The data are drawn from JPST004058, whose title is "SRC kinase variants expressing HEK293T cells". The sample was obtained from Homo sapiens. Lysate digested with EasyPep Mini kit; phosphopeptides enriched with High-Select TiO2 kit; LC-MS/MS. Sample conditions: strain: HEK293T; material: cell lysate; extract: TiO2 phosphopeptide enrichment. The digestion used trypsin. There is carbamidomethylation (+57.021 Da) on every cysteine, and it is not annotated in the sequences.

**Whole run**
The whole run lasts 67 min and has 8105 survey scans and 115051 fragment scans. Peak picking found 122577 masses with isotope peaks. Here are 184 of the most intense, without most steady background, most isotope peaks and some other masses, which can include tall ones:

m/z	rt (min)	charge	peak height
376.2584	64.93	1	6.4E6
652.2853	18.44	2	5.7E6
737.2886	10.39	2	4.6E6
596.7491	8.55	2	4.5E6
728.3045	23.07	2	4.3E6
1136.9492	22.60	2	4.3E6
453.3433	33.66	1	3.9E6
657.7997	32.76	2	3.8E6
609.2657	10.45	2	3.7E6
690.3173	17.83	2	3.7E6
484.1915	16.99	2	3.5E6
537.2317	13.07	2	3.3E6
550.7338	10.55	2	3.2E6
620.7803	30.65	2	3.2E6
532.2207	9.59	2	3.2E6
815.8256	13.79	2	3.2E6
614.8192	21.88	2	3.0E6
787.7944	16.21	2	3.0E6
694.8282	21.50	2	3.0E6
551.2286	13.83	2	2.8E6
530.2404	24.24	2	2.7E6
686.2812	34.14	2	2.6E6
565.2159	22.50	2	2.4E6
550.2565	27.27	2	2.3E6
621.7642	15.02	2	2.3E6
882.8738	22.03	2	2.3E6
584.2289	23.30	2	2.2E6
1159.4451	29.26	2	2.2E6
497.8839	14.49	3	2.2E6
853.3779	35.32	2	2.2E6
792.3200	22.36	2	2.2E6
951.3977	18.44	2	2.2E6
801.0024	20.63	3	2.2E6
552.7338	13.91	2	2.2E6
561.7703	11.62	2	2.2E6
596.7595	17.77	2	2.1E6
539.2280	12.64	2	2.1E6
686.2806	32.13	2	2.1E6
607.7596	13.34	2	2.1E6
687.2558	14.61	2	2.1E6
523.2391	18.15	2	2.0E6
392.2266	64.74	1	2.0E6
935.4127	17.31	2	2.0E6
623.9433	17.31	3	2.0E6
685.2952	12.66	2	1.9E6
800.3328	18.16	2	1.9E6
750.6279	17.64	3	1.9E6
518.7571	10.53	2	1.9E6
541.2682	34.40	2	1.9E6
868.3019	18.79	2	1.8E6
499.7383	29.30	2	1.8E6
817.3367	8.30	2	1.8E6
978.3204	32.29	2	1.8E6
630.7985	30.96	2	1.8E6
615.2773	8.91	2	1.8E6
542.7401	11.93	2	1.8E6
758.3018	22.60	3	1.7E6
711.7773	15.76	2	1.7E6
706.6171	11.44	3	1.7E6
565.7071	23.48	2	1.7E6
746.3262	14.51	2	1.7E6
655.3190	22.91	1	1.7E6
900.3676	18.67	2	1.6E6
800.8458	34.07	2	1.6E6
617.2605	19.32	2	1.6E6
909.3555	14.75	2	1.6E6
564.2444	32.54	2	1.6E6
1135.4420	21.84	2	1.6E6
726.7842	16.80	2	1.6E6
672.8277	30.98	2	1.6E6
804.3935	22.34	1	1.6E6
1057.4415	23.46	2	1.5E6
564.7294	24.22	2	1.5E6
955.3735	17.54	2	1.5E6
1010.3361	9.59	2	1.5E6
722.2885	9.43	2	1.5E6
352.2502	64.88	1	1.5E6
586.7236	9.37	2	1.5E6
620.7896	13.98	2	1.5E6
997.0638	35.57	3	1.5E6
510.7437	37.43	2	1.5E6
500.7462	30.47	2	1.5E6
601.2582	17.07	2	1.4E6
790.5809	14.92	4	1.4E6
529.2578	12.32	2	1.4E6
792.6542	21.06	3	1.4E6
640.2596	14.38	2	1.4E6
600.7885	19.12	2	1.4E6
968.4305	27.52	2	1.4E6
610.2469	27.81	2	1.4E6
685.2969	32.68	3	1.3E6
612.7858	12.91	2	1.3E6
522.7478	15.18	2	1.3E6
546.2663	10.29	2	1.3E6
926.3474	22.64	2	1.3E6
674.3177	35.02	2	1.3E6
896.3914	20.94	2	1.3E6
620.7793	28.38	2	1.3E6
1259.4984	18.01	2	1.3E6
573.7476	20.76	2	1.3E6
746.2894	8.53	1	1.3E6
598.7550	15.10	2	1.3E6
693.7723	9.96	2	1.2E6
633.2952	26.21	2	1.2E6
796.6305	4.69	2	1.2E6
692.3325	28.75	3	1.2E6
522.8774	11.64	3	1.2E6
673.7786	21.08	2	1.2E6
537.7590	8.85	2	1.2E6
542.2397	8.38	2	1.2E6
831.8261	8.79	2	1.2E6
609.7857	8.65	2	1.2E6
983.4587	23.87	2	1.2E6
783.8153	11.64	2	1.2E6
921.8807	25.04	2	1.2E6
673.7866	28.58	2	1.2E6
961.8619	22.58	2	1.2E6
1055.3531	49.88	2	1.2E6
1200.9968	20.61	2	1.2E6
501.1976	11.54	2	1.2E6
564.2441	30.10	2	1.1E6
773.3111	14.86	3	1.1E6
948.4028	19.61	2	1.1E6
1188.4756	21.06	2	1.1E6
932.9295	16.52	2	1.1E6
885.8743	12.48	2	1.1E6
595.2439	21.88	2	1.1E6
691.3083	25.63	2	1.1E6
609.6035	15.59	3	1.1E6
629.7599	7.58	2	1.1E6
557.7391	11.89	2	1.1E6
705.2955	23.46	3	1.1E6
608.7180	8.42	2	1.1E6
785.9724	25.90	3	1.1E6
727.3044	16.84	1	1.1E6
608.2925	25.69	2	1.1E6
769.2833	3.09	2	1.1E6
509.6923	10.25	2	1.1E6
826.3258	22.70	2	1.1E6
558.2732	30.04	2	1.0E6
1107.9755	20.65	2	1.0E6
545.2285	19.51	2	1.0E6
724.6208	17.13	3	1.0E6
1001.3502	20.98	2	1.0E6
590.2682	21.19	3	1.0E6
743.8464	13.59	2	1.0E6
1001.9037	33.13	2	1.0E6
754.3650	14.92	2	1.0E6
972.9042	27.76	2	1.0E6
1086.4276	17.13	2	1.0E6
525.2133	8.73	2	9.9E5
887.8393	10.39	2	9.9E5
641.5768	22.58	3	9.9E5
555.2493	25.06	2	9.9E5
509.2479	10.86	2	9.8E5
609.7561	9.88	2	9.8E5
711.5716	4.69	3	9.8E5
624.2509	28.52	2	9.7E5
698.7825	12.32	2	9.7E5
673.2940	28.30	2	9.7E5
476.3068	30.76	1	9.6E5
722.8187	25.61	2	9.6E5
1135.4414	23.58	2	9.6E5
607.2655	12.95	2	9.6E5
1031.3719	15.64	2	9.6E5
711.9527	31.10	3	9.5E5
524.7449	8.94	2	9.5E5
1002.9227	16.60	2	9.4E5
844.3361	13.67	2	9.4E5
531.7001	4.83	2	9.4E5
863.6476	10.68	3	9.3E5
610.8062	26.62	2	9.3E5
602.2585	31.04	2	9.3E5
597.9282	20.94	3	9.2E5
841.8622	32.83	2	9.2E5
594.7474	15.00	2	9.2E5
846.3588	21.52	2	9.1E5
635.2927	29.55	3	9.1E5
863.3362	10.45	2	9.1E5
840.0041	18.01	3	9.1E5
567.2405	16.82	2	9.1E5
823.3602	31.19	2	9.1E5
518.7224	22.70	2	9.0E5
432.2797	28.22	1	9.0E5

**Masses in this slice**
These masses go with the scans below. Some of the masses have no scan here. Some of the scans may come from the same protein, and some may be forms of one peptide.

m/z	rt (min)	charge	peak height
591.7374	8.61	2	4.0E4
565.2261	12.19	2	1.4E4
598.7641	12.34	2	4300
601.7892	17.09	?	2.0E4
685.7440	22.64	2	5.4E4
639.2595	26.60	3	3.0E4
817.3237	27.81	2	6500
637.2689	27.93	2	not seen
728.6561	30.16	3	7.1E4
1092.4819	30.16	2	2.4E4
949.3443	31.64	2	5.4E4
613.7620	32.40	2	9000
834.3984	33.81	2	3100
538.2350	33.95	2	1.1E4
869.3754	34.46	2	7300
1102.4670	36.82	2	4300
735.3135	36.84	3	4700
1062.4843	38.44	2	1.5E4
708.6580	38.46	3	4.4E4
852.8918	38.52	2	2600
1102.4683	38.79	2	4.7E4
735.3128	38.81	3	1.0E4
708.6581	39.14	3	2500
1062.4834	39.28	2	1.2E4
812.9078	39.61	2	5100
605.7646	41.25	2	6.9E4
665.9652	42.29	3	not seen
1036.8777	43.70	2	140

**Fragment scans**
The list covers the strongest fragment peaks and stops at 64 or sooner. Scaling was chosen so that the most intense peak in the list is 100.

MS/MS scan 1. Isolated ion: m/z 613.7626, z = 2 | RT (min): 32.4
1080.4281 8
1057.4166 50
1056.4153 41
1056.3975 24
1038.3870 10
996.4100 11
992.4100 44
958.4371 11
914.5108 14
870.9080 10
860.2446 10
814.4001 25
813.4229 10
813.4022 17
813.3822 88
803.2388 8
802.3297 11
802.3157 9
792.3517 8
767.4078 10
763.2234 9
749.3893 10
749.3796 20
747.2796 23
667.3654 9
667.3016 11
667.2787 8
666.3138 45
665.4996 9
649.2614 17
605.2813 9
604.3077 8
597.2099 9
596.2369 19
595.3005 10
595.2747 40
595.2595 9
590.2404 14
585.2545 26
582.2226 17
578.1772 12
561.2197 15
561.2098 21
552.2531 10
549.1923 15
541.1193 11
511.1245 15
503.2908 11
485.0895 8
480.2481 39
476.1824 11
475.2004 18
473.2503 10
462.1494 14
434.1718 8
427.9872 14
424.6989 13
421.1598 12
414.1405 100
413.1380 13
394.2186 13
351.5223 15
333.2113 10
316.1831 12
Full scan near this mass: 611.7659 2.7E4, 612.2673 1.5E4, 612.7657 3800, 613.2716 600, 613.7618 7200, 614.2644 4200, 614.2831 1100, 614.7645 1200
Peak assignments:
333.2113,y3 +VSK
480.2481,y4 +M[Oxidation]
595.2747,y5 +D
666.3138,y6 +A
813.3822,y7 +F
1056.4153,y8 +Y[Phospho]
585.2545,y9++ +I
414.1405,b3 +GIY[Phospho]
561.2098,b4 +F
747.2796,b6 +AD
1080.4281,b9 +M[Oxidation]VS
316.1831,y3-NH3
749.3796,y7-CH4SO
992.4100,y8-CH4SO
1038.3870,y8-H2O
1057.4166,y8 M+1
What it could be: {"GIY[Phospho]FADM[Oxidation]VSK": "secure, 99%"}
Protein: Poly [ADP-ribose] polymerase 1 (PARP1, P09874)

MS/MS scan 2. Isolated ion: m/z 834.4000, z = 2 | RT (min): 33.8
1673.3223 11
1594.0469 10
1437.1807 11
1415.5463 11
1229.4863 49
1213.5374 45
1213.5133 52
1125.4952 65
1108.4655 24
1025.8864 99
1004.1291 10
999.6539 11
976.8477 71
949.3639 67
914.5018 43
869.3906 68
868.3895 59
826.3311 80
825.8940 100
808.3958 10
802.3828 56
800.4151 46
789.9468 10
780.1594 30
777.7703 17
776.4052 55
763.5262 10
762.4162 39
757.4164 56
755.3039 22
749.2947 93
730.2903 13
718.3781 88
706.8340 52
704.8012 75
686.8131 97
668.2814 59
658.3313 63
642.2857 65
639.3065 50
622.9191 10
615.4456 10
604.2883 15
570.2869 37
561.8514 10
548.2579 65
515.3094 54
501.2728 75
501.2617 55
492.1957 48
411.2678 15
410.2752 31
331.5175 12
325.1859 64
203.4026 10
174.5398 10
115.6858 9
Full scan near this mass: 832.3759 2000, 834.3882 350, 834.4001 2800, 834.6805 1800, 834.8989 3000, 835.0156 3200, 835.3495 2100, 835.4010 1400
Peak assignments:
501.2728,y4
668.2814,y5 +S[Phospho]
755.3039,y6 +S
868.3895,y7 +L
1125.4952,y9 +QE
706.8340,y12++ +SLS
800.4151,b8
570.2869,y5-H3PO4
1108.4655,y9-NH3
325.1859,b4-H2O
825.8940,p-NH3++
What it could be: {"GVVSLSQELSS[Phospho]PEQK": "probable, 85%", "none of these": "outside chance, 15%"}
Protein: AP-4 complex subunit mu-1 (AP4M1, O00189)

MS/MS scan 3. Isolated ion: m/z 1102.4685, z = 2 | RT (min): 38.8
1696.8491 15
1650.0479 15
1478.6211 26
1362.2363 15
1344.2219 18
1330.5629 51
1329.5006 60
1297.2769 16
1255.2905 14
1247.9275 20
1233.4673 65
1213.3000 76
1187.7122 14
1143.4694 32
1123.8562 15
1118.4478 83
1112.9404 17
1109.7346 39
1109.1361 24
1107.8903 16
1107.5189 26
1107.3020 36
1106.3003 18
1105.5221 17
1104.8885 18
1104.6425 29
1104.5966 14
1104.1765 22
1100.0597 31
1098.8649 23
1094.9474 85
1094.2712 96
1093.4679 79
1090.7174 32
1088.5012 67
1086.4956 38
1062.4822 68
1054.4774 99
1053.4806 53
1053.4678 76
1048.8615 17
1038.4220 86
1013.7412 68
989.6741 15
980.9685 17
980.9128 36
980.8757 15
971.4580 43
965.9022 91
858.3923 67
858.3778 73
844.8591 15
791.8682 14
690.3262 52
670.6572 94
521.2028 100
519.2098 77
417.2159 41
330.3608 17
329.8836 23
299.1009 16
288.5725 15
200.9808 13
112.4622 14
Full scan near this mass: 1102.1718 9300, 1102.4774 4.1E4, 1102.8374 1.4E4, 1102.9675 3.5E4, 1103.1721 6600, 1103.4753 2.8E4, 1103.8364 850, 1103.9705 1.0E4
Peak assignments:
690.3262,y6
1118.4478,y9 +Y[Phospho]GQ
1233.4673,y10 +D
1038.4220,y16++
519.2098,b3 +KFY[Phospho]
858.3778,b6 +PLE
971.4580,b7 +I
1086.4956,b8 +D
1329.5006,b9 +Y[Phospho]
1053.4806,p-H3PO4++
1093.4679,p-H2O++
What it could be: {"KFY[Phospho]PLEIDY[Phospho]GQDEEAVK": "probable, 90%"}
Protein: Poly [ADP-ribose] polymerase 1 (PARP1, P09874)

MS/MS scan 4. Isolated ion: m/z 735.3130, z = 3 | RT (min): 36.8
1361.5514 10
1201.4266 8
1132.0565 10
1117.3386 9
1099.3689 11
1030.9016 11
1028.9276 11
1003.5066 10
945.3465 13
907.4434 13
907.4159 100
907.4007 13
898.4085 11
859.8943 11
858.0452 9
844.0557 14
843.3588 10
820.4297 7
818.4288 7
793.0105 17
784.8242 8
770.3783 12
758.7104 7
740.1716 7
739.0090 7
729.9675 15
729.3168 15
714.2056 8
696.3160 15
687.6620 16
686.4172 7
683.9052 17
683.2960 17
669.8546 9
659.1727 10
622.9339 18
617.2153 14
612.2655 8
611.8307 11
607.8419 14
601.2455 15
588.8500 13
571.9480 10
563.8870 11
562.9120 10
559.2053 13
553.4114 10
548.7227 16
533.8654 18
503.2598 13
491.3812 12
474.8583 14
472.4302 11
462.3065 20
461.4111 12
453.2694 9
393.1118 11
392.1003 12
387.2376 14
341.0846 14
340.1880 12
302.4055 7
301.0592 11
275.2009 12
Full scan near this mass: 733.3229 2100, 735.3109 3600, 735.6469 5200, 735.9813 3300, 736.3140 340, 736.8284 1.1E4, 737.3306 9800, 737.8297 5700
Peak assignments:
818.4288,y7
1003.5066,y9 +GQ
1361.5514,y11 +DY[Phospho]
907.4159,y15++
1028.9276,y16++ +Y[Phospho]
601.2455,b4
843.3588,b6 +EI
1201.4266,b8 +DY[Phospho]
898.4085,y15-H2O++
729.3168,p-H2O+++
340.1880,PLE internal
453.2694,PLEI internal
What it could be: {"FY[Phospho]PLEIDY[Phospho]GQDEEAVKK": "probable, 90%"}
Protein: Poly [ADP-ribose] polymerase 1 (PARP1, P09874)

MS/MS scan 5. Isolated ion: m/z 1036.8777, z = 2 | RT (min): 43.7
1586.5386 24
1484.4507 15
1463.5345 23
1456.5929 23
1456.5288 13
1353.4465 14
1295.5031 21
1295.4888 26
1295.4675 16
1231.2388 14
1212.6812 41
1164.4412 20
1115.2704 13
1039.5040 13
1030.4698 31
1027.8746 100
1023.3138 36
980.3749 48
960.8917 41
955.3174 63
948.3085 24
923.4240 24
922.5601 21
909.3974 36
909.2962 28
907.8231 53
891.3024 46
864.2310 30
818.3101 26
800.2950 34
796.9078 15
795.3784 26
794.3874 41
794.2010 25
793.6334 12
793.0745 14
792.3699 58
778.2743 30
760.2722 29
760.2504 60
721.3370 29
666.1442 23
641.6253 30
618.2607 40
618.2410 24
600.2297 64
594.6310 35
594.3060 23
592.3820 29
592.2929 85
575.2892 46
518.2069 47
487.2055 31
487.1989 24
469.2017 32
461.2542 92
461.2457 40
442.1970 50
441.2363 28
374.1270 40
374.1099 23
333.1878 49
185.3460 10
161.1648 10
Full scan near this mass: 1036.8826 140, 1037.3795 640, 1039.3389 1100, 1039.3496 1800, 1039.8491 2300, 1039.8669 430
Peak assignments:
333.1878,y2 +WK
461.2542,y3 +Q
592.2929,y4 +M
721.3370,y5 +E
792.3699,y6 +A
1164.4412,y8 +Y[Phospho]E
1295.4888,y9 +M
1586.5386,y11 +MC
907.8231,y13++ +DI
487.2055,b4
618.2410,b5 +M
778.2743,b6 +C
469.2017,b4-H2O
600.2297,b5-H2O
760.2722,b6-H2O
891.3024,b7-H2O
1027.8746,p-H2O++
666.1442,MCMY[Phospho] internal
What it could be: {"EEDIMCMY[Phospho]EAEMQWK": "secure, 99%"}
Protein: NADH dehydrogenase [ubiquinone] 1 beta subcomplex subunit 10 (NDUFB10, O96000)

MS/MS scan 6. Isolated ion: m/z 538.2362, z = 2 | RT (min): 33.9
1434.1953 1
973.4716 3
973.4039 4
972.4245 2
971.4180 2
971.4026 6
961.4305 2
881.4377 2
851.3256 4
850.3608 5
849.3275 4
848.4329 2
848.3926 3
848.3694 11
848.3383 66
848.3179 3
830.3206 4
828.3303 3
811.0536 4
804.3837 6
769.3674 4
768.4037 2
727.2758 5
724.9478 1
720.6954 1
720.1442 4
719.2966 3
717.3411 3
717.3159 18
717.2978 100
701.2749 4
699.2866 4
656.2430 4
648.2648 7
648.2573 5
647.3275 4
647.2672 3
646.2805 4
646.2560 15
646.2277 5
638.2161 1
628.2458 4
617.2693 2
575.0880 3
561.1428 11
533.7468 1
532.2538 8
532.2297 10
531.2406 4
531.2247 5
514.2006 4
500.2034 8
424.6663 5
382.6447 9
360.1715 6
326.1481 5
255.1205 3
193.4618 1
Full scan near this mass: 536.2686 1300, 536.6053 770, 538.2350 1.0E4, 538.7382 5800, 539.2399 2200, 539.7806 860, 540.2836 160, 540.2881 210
Peak assignments:
531.2406,y3 +Y[Phospho]LR
646.2560,y4 +D
717.2978,y5 +A
848.3383,y6 +M
424.6663,y6++
961.4305,y7 +L
514.2006,y3-NH3
628.2458,y4-H2O
699.2866,y5-H2O
830.3206,y6-H2O
561.1428,MADY[Phospho] internal
What it could be: {"NLMADY[Phospho]LR": "secure, 99%"}
Protein: RNA exonuclease 1 homolog (REXO1, Q8N1G1)

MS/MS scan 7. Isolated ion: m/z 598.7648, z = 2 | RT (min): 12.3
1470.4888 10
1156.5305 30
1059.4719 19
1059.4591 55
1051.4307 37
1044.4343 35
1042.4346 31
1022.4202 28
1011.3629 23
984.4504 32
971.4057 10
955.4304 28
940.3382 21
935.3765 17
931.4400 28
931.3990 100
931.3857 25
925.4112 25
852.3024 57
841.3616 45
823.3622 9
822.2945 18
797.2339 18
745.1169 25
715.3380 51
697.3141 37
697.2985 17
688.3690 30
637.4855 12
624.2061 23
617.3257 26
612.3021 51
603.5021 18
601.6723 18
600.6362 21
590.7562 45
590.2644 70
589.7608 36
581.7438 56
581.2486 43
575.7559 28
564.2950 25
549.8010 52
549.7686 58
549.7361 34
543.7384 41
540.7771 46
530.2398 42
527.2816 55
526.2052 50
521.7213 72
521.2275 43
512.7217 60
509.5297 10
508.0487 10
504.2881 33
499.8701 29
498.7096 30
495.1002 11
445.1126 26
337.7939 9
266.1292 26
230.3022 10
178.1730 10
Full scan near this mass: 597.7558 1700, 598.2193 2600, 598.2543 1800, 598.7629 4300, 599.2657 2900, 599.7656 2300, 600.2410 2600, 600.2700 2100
Peak assignments:
688.3690,y6
931.3990,y7 +Y[Phospho]
1059.4591,y8 +Q
530.2398,y8++
266.1292,b2 +HQ
822.2945,b6
935.3765,b7 +L
1022.4202,b8 +S
1042.4346,y8-NH3
521.2275,y8-H2O++
521.7213,y8-NH3++
549.7686,p-H3PO4++
589.7608,p-H2O++
What it could be: {"HQY[Phospho]NAQLSR": "secure, 99%"}
Protein: Trichoplein keratin filament-binding protein (TCHP, Q9BT92)

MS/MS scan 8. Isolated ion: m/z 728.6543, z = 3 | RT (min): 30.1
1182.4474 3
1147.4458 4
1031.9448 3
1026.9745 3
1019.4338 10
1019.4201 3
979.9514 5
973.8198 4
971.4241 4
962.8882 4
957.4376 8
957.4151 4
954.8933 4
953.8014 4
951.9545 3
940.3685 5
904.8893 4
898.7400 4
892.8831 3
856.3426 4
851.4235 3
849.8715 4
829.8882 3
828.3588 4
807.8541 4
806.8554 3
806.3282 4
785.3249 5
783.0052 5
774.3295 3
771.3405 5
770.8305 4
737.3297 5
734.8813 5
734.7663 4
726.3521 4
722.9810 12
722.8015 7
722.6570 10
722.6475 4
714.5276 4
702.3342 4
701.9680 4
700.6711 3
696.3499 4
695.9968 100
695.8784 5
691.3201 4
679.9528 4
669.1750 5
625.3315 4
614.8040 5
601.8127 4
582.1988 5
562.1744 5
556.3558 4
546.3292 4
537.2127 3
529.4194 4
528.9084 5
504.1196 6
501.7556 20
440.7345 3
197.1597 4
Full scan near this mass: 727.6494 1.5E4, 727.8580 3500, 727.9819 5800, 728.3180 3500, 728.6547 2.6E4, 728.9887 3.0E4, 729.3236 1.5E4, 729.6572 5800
Peak assignments:
546.3292,y5
1182.4474,y9
828.3588,y13++
892.8831,y14++ +E
957.4151,y15++ +E
501.7556,b8++
614.8040,b10++ +PE
962.8882,b15++
1019.4338,b16++ +L
770.8305,b12-H3PO4++
849.8715,b14-H3PO4++
695.9968,p-H3PO4+++
722.6475,p-H2O+++
722.9810,p-NH3+++
What it could be: {"NREELGFRPEY[Phospho]S[Phospho]ASQLK": "probable, 90%", "NREELGFRPEY[Phospho]SAS[Phospho]QLK": "outside chance, 5%"}
Protein: Poly [ADP-ribose] polymerase 1 (PARP1, P09874)

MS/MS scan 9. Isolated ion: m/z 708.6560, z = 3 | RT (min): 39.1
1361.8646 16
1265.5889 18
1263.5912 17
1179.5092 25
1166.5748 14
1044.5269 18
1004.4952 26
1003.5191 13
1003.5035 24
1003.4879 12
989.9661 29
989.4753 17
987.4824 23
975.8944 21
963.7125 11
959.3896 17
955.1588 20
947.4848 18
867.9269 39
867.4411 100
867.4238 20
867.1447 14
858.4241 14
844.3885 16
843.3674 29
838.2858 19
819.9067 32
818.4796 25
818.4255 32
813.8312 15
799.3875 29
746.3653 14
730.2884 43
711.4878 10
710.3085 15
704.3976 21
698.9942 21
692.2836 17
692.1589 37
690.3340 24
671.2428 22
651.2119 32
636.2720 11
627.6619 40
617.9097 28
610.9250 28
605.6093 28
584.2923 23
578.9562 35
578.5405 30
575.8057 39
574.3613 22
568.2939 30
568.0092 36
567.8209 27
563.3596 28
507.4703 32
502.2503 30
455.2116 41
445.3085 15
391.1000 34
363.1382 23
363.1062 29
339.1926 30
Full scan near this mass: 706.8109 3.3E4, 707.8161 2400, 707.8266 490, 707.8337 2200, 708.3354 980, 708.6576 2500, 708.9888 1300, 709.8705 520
Against scan 4, this peptide measures about 79.97 Da lighter. Shared peaks include scan 4's b6, y7 and y9. Shifted by that mass, divided by the ion's charge: that scan's y15++ to 867.4411.
Peak assignments:
445.3085,y4
574.3613,y5 +E
818.4255,y7 +DE
1003.5035,y9 +GQ
502.2503,y9++
1166.5748,y10 +Y
867.4411,y15++
391.1000,b2 +FY[Phospho]
730.2884,b5 +PLE
843.3674,b6 +I
1263.5912,y11-H2O
858.4241,y15-H2O++
363.1062,a2
568.2939,PLEID internal
What it could be: {"FY[Phospho]PLEIDYGQDEEAVKK": "secure, 99%"}
Protein: Poly [ADP-ribose] polymerase 1 (PARP1, P09874)

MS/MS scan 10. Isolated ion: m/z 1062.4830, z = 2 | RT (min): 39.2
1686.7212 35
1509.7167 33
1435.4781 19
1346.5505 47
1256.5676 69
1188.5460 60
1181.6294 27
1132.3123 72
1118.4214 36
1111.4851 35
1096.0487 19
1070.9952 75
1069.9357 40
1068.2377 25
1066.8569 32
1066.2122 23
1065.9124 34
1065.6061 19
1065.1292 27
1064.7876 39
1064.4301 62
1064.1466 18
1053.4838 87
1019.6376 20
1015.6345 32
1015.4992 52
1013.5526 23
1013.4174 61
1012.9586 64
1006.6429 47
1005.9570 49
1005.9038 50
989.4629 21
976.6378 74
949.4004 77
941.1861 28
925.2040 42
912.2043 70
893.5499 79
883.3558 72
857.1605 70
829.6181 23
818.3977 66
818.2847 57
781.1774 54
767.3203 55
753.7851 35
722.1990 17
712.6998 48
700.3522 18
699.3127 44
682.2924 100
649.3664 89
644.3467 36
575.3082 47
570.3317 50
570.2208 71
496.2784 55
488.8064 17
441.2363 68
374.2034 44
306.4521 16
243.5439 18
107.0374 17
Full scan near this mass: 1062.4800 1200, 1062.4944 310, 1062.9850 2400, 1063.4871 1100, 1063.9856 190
Peak assignments:
575.3082,y5
818.3977,y7 +QD
1118.4214,y9 +Y[Phospho]G
1346.5505,y11 +ID
649.3664,b5
1053.4838,p-H2O++
What it could be: {"KFYPLEIDY[Phospho]GQDEEAVK": "probable, 90%"}
Protein: Poly [ADP-ribose] polymerase 1 (PARP1, P09874)

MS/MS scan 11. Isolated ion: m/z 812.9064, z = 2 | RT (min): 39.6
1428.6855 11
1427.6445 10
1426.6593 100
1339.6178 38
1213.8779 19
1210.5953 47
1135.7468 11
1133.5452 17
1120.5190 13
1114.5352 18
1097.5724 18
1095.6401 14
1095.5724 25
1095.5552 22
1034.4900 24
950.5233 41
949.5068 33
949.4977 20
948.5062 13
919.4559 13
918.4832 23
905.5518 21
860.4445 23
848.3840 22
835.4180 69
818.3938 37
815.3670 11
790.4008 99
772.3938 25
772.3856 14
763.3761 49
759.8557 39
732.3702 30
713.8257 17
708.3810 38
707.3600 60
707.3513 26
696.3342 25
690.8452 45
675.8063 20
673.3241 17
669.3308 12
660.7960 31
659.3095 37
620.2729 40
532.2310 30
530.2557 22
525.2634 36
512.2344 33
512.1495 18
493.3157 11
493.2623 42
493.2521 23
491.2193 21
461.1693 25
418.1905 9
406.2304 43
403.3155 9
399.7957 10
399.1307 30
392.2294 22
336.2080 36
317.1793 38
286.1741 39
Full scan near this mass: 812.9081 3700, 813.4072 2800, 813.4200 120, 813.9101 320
Peak assignments:
406.2304,y4
493.2623,y5 +S
707.3600,y7 +DV
835.4180,y8 +Q
948.5062,y9 +L
1095.5724,y10 +F
1210.5953,y11 +D
1426.6593,y13 +SE
763.3761,y14++ +V
286.1741,b3 +VVS
790.4008,b7
317.1793,y3-H2O
818.3938,y8-NH3
512.2344,b5-H2O
659.3095,b6-H2O
772.3856,b7-H2O
1114.5352,b10-H2O
What it could be: {"VVSEDFLQDVSASTK": "secure, 99%"}
Protein: Poly [ADP-ribose] polymerase 1 (PARP1, P09874)

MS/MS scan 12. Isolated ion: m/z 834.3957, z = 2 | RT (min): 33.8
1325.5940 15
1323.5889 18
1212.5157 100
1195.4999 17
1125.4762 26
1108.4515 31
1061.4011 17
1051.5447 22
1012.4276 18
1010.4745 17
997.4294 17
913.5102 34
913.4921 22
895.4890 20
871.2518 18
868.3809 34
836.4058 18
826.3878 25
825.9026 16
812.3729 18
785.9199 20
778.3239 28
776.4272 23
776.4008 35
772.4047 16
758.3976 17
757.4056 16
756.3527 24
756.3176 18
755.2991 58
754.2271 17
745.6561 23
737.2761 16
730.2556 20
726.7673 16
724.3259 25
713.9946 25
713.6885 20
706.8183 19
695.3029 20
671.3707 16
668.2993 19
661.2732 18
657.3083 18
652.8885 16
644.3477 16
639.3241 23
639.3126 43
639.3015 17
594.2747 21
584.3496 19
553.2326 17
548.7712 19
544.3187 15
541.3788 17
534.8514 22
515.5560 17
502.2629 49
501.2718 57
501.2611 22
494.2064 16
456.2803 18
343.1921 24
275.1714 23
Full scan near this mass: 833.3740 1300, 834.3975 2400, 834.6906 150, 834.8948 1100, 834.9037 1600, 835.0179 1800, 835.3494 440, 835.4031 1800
The same precursor as scan 2 and at about the same time. The peaks in common include scan 2's y4, y6, y7, y9 and y12++.
Peak assignments:
275.1714,y2 +QK
501.2718,y4 +PE
755.2991,y6 +SS[Phospho]
868.3809,y7 +L
997.4294,y8 +E
1125.4762,y9 +Q
1212.5157,y10 +S
1325.5940,y11 +L
706.8183,y12++ +S
756.3527,y13++ +V
343.1921,b4
456.2803,b5 +L
671.3707,b7 +SQ
913.4921,b9 +EL
737.2761,y6-H2O
1108.4515,y9-NH3
1195.4999,y10-NH3
895.4890,b9-H2O
What it could be: {"GVVSLSQELSS[Phospho]PEQK": "probable, 90%", "GVVSLSQELS[Phospho]SPEQK": "outside chance, 5%"}
Protein: AP-4 complex subunit mu-1 (AP4M1, O00189)

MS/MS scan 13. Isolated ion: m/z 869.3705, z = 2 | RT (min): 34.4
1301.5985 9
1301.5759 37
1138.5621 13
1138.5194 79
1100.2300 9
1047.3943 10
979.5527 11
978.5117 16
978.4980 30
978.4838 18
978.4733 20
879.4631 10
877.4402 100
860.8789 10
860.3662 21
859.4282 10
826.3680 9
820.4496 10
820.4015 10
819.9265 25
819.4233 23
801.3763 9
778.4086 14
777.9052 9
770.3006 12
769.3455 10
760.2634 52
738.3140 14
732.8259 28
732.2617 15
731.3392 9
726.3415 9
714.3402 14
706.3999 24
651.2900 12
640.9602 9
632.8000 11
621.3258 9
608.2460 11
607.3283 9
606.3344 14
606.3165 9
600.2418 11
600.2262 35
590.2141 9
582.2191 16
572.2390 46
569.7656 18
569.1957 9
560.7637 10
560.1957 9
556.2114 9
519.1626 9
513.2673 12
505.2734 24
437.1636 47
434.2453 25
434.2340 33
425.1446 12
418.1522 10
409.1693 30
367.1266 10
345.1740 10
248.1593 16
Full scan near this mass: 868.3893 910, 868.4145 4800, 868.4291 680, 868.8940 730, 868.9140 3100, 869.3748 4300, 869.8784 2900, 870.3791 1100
Peak assignments:
248.1593,y2 +TK
434.2453,y3 +W
505.2734,y4 +A
606.3165,y5 +T
877.4402,y8 +GDV
978.4838,y9 +T
1138.5194,y10 +C
569.7656,y10++
1301.5759,y11 +Y
651.2900,y11++
732.8259,y12++ +Y
437.1636,b4
600.2262,b5 +Y
760.2634,b6 +C
859.4282,y8-H2O
560.7637,y10-H2O++
582.2191,b5-H2O
409.1693,a4
732.2617,a6
860.3662,p-H2O++
425.1446,YCT internal
What it could be: {"SDAYYCTGDVTAWTK": "probable, 90%"}
Protein: Poly [ADP-ribose] polymerase 1 (PARP1, P09874)

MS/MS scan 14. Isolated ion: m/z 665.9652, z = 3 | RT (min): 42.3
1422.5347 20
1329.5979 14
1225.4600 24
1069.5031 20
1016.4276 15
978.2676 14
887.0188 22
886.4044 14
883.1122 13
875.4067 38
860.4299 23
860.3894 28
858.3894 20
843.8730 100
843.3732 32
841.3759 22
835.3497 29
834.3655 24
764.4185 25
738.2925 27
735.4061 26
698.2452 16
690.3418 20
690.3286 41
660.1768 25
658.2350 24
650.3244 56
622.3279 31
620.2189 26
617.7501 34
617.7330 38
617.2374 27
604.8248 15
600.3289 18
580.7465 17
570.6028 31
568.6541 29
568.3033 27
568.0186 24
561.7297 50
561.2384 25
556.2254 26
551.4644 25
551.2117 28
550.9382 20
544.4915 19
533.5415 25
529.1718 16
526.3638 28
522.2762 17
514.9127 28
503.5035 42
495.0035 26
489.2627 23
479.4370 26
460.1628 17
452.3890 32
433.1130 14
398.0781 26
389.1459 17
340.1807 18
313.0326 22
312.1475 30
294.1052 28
Peak assignments:
690.3286,y6
875.4067,y8 +GQ
617.2374,y10++ +DY[Phospho]
738.2925,y12++ +EI
843.3732,y14++ +PL
650.3244,b5
858.3894,y8-NH3
551.2117,y9-NH3++
834.3655,y14-H2O++
860.4299,b7-H2O
What it could be: {"FYPLEIDY[Phospho]GQDEEAVK": "probable, 90%"}
Protein: Poly [ADP-ribose] polymerase 1 (PARP1, P09874)

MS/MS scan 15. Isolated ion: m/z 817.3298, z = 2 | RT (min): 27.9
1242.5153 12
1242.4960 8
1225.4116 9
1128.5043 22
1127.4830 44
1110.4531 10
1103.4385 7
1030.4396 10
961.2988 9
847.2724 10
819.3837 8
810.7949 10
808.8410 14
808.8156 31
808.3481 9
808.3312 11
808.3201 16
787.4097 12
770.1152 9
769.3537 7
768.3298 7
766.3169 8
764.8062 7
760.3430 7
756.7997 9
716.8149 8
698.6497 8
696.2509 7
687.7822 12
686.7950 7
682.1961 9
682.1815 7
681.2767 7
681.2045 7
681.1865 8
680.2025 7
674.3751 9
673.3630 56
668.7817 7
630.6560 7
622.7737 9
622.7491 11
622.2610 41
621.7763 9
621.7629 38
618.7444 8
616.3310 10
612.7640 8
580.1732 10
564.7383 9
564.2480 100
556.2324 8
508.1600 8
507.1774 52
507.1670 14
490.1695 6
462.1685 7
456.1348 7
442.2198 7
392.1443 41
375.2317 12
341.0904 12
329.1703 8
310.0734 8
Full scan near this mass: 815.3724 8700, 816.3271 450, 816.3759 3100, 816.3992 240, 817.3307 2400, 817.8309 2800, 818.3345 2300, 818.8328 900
Peak assignments:
375.2317,y3 +SLR
616.3310,y6 +PGS
673.3630,y7 +G
787.4097,y8 +N
1030.4396,y9 +Y[Phospho]
1127.4830,y10 +P
564.2480,y10++
1242.5153,y11 +D
621.7629,y11++
392.1443,b3 +DFE
507.1670,b4 +D
961.2988,b7 +PY[Phospho]N
1110.4531,y10-NH3
612.7640,y11-H2O++
768.3298,p-H3PO4++
808.3201,p-H2O++
808.8156,p-NH3++
341.0904,PY[Phospho] internal
622.2610,y11++ M+1
What it could be: {"DFEDPY[Phospho]NGPGSSLR": "secure, 99%"}
Protein: SH2 domain-containing adapter protein B (SHB, Q15464)

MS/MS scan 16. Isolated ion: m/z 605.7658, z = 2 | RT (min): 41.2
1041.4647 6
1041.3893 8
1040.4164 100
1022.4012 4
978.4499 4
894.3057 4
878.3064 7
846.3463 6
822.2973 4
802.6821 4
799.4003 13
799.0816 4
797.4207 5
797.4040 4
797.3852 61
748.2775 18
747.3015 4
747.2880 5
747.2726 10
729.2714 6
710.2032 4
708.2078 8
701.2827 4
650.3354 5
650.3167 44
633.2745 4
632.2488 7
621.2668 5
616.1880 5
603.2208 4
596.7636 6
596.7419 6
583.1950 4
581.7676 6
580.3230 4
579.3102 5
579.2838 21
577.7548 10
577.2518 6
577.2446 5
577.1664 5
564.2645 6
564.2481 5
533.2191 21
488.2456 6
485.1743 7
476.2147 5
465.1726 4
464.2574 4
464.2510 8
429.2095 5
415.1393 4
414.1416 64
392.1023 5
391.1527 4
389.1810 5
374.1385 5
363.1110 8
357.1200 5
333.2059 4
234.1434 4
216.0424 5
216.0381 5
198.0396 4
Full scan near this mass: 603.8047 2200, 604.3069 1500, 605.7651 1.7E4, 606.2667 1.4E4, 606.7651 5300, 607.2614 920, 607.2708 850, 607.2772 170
Relative to scan 1, this peptide measures about 15.99 Da lighter. The peaks in common include scan 1's b3 and b6. Moved by the same mass: that scan's y4 to 464.2510, y5 to 579.2838, y6 to 650.3167, y7 to 797.3852, y8 to 1040.4164.
Peak assignments:
234.1434,y2 +SK
464.2510,y4 +MV
579.2838,y5 +D
650.3167,y6 +A
797.3852,y7 +F
1040.4164,y8 +Y[Phospho]
577.2518,y9++ +I
414.1416,b3 +GIY[Phospho]
632.2488,b5 +FA
747.2726,b6 +D
878.3064,b7 +M
1022.4012,y8-H2O
729.2714,b6-H2O
596.7636,p-H2O++
357.1200,IY[Phospho] internal
577.1664,Y[Phospho]FAD internal
216.0424,imm(Y(ph))
What it could be: {"GIY[Phospho]FADMVSK": "secure, 99%"}
Protein: Poly [ADP-ribose] polymerase 1 (PARP1, P09874)

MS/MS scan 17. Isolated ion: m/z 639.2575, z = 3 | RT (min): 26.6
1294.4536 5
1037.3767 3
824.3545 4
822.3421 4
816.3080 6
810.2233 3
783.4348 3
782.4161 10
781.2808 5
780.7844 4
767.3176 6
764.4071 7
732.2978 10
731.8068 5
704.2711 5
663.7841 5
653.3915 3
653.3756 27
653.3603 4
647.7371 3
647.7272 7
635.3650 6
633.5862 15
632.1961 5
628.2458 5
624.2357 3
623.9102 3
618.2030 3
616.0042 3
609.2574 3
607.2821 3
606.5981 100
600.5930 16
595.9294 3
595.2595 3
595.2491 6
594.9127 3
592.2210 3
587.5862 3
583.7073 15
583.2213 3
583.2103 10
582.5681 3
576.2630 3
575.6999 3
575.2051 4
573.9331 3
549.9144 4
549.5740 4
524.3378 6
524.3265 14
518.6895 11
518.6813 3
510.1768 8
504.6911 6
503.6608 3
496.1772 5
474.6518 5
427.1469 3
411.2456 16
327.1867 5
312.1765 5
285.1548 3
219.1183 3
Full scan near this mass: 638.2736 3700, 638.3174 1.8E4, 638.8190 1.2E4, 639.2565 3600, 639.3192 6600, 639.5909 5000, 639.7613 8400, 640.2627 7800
Peak assignments:
312.1765,y2 +HR
411.2456,y3 +V
524.3265,y4 +L
653.3756,y5 +E
327.1867,y5++
782.4161,y6 +E
780.7844,y11++
816.3080,y12++ +A
285.1548,b3 +GNL
632.1961,b10++
635.3650,y5-H2O
764.4071,y6-H2O
731.8068,y11-H3PO4++
767.3176,y12-H3PO4++
518.6895,b9-H3PO4++
583.2103,b10-H3PO4++
1294.4536,b11-H3PO4
647.7272,b11-H3PO4++
704.2711,b12-H3PO4++
822.3421,b14-H3PO4++
606.5981,p-H3PO4+++
633.5862,p-NH3+++
781.2808,y11++ M+1
What it could be: {"GNLAHCY[Phospho]S[Phospho]AEELVHR": "secure, 99%"}
Protein: Homeobox protein Hox-A11 (HOXA11, P31270)

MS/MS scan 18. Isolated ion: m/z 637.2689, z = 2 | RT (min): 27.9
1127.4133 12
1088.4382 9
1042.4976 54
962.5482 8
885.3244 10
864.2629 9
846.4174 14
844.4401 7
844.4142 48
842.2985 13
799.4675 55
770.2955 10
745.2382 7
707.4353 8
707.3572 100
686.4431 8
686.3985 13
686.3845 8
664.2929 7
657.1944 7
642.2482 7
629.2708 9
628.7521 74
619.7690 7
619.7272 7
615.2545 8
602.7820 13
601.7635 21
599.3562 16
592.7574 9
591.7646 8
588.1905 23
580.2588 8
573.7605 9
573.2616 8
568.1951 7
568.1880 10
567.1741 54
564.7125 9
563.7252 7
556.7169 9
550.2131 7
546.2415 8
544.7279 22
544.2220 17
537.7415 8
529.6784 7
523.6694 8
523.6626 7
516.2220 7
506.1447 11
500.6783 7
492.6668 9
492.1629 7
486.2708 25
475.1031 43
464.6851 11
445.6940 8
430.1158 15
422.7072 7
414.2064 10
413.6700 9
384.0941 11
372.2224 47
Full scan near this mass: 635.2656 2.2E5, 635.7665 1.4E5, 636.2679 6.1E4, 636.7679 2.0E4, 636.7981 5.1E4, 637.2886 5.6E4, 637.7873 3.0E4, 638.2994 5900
Peak assignments:
707.3572,y6
844.4142,y7 +H
422.7072,y7++
544.2220,y8++ +Y[Phospho]
430.1158,b2 +WY[Phospho]
567.1741,b3 +H
1127.4133,b8
628.7521,p-NH3++
544.7279,y8++ M+1
What it could be: {"WY[Phospho]HPGCFVK": "probable, 95%"}
Protein: Poly [ADP-ribose] polymerase 1 (PARP1, P09874)

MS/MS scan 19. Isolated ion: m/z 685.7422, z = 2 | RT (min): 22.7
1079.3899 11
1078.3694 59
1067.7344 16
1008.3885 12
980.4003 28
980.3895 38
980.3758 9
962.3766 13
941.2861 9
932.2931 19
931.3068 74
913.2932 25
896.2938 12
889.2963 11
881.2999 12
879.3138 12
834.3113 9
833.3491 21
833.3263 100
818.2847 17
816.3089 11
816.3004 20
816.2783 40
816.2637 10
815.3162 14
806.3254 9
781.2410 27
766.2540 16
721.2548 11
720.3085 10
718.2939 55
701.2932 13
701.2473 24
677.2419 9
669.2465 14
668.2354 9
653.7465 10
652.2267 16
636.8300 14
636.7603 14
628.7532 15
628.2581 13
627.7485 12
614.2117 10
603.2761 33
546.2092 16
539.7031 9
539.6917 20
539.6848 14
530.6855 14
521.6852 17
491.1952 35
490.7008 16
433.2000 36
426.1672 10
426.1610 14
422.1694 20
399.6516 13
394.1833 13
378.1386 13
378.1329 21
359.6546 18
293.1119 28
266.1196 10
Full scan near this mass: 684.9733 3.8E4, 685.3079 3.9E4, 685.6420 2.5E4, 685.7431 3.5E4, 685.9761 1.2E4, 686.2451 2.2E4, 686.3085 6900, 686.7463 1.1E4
Peak assignments:
433.2000,y3 +EER
614.2117,y4 +T[Phospho]
701.2473,y5 +S
816.2783,y6 +D
931.3068,y7 +D
1078.3694,y8 +F
539.6917,y8++
293.1119,b2 +EY
603.2761,y5-H3PO4
718.2939,y6-H3PO4
359.6546,y6-H3PO4++
833.3263,y7-H3PO4
913.2932,y7-H2O
980.4003,y8-H3PO4
490.7008,y8-H3PO4++
530.6855,y8-H2O++
422.1694,b3-H2O
652.2267,b5-H2O
636.7603,p-H3PO4++
677.2419,p-NH3++
426.1672,YFD internal
What it could be: {"EYFDDST[Phospho]EER": "favoured, 70%", "EYFDDS[Phospho]TEER": "outside chance, 25%"}
Protein: Serum response factor-binding protein 1 (SRFBP1, Q8NEF9)

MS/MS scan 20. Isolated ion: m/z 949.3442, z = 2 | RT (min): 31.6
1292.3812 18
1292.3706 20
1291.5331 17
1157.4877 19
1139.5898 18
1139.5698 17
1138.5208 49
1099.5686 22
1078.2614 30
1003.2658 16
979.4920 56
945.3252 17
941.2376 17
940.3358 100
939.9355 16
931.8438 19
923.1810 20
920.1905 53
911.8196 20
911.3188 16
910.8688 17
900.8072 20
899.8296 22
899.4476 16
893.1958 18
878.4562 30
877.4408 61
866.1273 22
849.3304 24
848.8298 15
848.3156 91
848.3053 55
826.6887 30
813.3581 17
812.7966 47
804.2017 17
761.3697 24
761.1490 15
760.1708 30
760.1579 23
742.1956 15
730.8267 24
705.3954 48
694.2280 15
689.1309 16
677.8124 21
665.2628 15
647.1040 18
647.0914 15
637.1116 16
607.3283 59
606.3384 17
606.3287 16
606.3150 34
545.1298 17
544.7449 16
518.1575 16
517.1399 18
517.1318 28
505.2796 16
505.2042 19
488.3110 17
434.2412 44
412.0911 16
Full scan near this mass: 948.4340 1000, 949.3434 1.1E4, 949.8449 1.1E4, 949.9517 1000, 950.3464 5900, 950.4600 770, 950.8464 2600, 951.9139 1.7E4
Relative to scan 13, the neutral mass is about 159.95 Da heavier. Shared peaks include that scan's y3, y4, y5, y8 and y10. Shifted by that mass, divided by the ion's charge: that scan's b5 to 760.1579, b6 to 920.1905, y12++ to 812.7966.
Peak assignments:
434.2412,y3 +WTK
505.2796,y4 +A
606.3287,y5 +T
705.3954,y6 +V
877.4408,y8 +GD
1138.5208,y10 +CT
812.7966,y12++ +Y[Phospho]Y[Phospho]
848.3156,y13++ +A
517.1318,b4
760.1579,b5 +Y[Phospho]
920.1905,b6 +C
1078.2614,b8 +TG
1292.3706,b10 +DV
940.3358,p-H2O++
647.1040,Y[Phospho]Y[Phospho]C internal
What it could be: {"SDAY[Phospho]Y[Phospho]CTGDVTAWTK": "secure, 99%"}
Protein: Poly [ADP-ribose] polymerase 1 (PARP1, P09874)

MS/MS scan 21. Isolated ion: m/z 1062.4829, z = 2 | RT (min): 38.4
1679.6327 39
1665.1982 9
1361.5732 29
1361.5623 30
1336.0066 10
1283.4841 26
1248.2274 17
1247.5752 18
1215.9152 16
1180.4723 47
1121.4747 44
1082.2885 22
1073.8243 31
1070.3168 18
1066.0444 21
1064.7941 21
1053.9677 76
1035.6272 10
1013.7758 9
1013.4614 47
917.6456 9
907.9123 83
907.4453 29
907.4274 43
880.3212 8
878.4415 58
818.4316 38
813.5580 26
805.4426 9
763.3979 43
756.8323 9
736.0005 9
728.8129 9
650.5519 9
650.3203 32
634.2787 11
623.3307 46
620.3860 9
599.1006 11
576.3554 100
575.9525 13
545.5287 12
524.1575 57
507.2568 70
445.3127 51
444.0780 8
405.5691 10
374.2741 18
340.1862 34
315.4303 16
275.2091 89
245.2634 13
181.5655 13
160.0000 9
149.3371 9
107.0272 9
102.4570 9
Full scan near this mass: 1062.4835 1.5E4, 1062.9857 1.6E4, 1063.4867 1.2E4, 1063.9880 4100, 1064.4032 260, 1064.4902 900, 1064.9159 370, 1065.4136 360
Against scan 4, this peptide measures about 79.97 Da lighter. The peaks in common include that scan's y7, y11 and y15++. Moved by the same mass: scan 4's b6 to 763.3979, b8 to 1121.4747.
Peak assignments:
275.2091,y2 +KK
374.2741,y3 +V
445.3127,y4 +A
818.4316,y7 +DEE
1361.5623,y11
907.4274,y15++
650.3203,b5
763.3979,b6 +I
878.4415,b7 +D
1121.4747,b8 +Y[Phospho]
1679.6327,b13
728.8129,y12-H2O++
1053.9677,p-NH3++
340.1862,PLE internal
What it could be: {"FYPLEIDY[Phospho]GQDEEAVKK": "secure, 99%"}
Protein: Poly [ADP-ribose] polymerase 1 (PARP1, P09874)

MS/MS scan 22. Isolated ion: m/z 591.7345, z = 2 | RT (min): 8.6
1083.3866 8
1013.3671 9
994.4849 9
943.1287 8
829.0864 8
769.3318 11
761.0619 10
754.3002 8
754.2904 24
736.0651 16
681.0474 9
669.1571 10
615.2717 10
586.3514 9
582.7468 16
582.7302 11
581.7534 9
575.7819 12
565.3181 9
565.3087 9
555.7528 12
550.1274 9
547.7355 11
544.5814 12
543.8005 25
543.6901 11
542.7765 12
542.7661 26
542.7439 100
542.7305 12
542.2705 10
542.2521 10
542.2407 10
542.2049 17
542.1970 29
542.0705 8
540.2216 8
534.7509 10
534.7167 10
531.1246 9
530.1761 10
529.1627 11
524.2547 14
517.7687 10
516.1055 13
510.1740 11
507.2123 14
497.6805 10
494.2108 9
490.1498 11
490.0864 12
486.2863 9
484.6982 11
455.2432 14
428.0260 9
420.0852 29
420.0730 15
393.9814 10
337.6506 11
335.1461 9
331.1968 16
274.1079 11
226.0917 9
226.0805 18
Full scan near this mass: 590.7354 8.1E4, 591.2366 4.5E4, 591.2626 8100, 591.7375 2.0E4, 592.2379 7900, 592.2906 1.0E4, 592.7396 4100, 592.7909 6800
Peak assignments:
331.1968,y3 +PSK
1083.3866,y8
542.1970,y8++
529.1627,b4
754.2904,b6-H3PO4
542.7439,p-H3PO4++
582.7302,p-H2O++
What it could be: {"VAY[Phospho]DRS[Phospho]PSK": "probable, 95%"}
Protein: RNA exonuclease 1 homolog (REXO1, Q8N1G1)

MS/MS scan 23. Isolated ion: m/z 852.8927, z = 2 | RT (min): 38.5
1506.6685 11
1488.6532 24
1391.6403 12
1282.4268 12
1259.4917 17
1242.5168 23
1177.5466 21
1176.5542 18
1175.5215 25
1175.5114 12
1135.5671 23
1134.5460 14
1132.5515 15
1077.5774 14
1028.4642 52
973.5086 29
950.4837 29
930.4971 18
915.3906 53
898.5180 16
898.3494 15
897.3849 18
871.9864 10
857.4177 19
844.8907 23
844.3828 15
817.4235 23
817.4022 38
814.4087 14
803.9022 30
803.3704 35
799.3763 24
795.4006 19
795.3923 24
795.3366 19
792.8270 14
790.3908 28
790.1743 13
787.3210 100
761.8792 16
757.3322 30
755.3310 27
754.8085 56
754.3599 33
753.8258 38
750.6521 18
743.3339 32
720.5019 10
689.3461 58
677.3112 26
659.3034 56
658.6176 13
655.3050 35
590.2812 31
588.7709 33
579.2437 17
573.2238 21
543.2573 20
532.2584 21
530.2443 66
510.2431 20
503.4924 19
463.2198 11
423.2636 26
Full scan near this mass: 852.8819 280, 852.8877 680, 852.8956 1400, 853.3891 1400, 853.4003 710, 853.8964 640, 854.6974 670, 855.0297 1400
Peak assignments:
573.2238,y5
787.3210,y7 +DV
915.3906,y8 +Q
1028.4642,y9 +L
1175.5215,y10 +F
753.8258,y13++ +SED
803.3704,y14++ +V
530.2443,b5
677.3112,b6 +F
790.3908,b7 +L
1132.5515,b10 +QDV
689.3461,y7-H3PO4
817.4022,y8-H3PO4
897.3849,y8-H2O
898.3494,y8-NH3
930.4971,y9-H3PO4
1077.5774,y10-H3PO4
1488.6532,y13-H2O
754.3599,y14-H3PO4++
659.3034,b6-H2O
803.9022,p-H3PO4++
844.3828,p-NH3++
844.8907,p-NH3++ M+1
What it could be: {"VVSEDFLQDVSAS[Phospho]TK": "uncertain, 45%", "VVSEDFLQDVS[Phospho]ASTK": "outside chance, 35%", "VVSEDFLQDVSAST[Phospho]K": "outside chance, 20%"}
Protein: Poly [ADP-ribose] polymerase 1 (PARP1, P09874)

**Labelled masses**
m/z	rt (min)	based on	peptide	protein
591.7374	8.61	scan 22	VAY[Phospho]DRS[Phospho]PSK	REXO1
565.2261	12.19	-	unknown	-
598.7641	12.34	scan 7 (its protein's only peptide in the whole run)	HQY[Phospho]NAQLSR	TCHP (rests on one peptide)
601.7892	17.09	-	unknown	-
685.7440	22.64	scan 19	EYFDDST[Phospho]EER (site uncertain)	SRFBP1
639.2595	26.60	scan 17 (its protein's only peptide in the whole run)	GNLAHCY[Phospho]S[Phospho]AEELVHR	HOXA11 (rests on one peptide)
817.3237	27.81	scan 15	DFEDPY[Phospho]NGPGSSLR	SHB
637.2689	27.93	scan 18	WY[Phospho]HPGCFVK	PARP1
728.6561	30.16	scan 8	NREELGFRPEY[Phospho]S[Phospho]ASQLK (site uncertain)	PARP1
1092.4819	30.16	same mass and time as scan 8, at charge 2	NREELGFRPEY[Phospho]S[Phospho]ASQLK (site uncertain)	PARP1
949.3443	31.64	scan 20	SDAY[Phospho]Y[Phospho]CTGDVTAWTK	PARP1
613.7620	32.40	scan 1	GIY[Phospho]FADM[Oxidation]VSK	PARP1
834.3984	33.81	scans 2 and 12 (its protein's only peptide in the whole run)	GVVSLSQELSS[Phospho]PEQK (site uncertain)	AP4M1 (rests on one peptide)
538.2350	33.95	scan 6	NLMADY[Phospho]LR	REXO1
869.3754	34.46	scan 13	SDAYYCTGDVTAWTK	PARP1
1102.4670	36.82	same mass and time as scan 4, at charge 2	FY[Phospho]PLEIDY[Phospho]GQDEEAVKK	PARP1
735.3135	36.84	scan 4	FY[Phospho]PLEIDY[Phospho]GQDEEAVKK	PARP1
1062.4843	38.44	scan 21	FYPLEIDY[Phospho]GQDEEAVKK	PARP1
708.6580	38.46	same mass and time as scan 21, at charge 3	FYPLEIDY[Phospho]GQDEEAVKK	PARP1
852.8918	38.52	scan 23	VVSEDFLQDVSAS[Phospho]TK (site uncertain)	PARP1
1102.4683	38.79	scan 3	KFY[Phospho]PLEIDY[Phospho]GQDEEAVK	PARP1
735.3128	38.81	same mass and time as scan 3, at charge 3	KFY[Phospho]PLEIDY[Phospho]GQDEEAVK	PARP1
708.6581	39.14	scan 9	FY[Phospho]PLEIDYGQDEEAVKK	PARP1
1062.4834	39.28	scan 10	KFYPLEIDY[Phospho]GQDEEAVK	PARP1
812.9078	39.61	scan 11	VVSEDFLQDVSASTK	PARP1
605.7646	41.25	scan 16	GIY[Phospho]FADMVSK	PARP1
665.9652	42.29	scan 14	FYPLEIDY[Phospho]GQDEEAVK	PARP1
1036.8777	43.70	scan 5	EEDIMCMY[Phospho]EAEMQWK	NDUFB10

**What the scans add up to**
- Scans 1, 3, 4, 8, 9, 10, 11, 13, 14, 16, 18, 20, 21 and 23: 8 peptides of Poly [ADP-ribose] polymerase 1 (PARP1, P09874). These scans cover residues 157-182, 306-320, 453-467, 637-654 and 894-903 of its 1014 residues.
- Scans 6 and 22: 2 peptides of RNA exonuclease 1 homolog (REXO1, Q8N1G1). These scans cover residues 849-857 and 1179-1186 of its 1221 residues.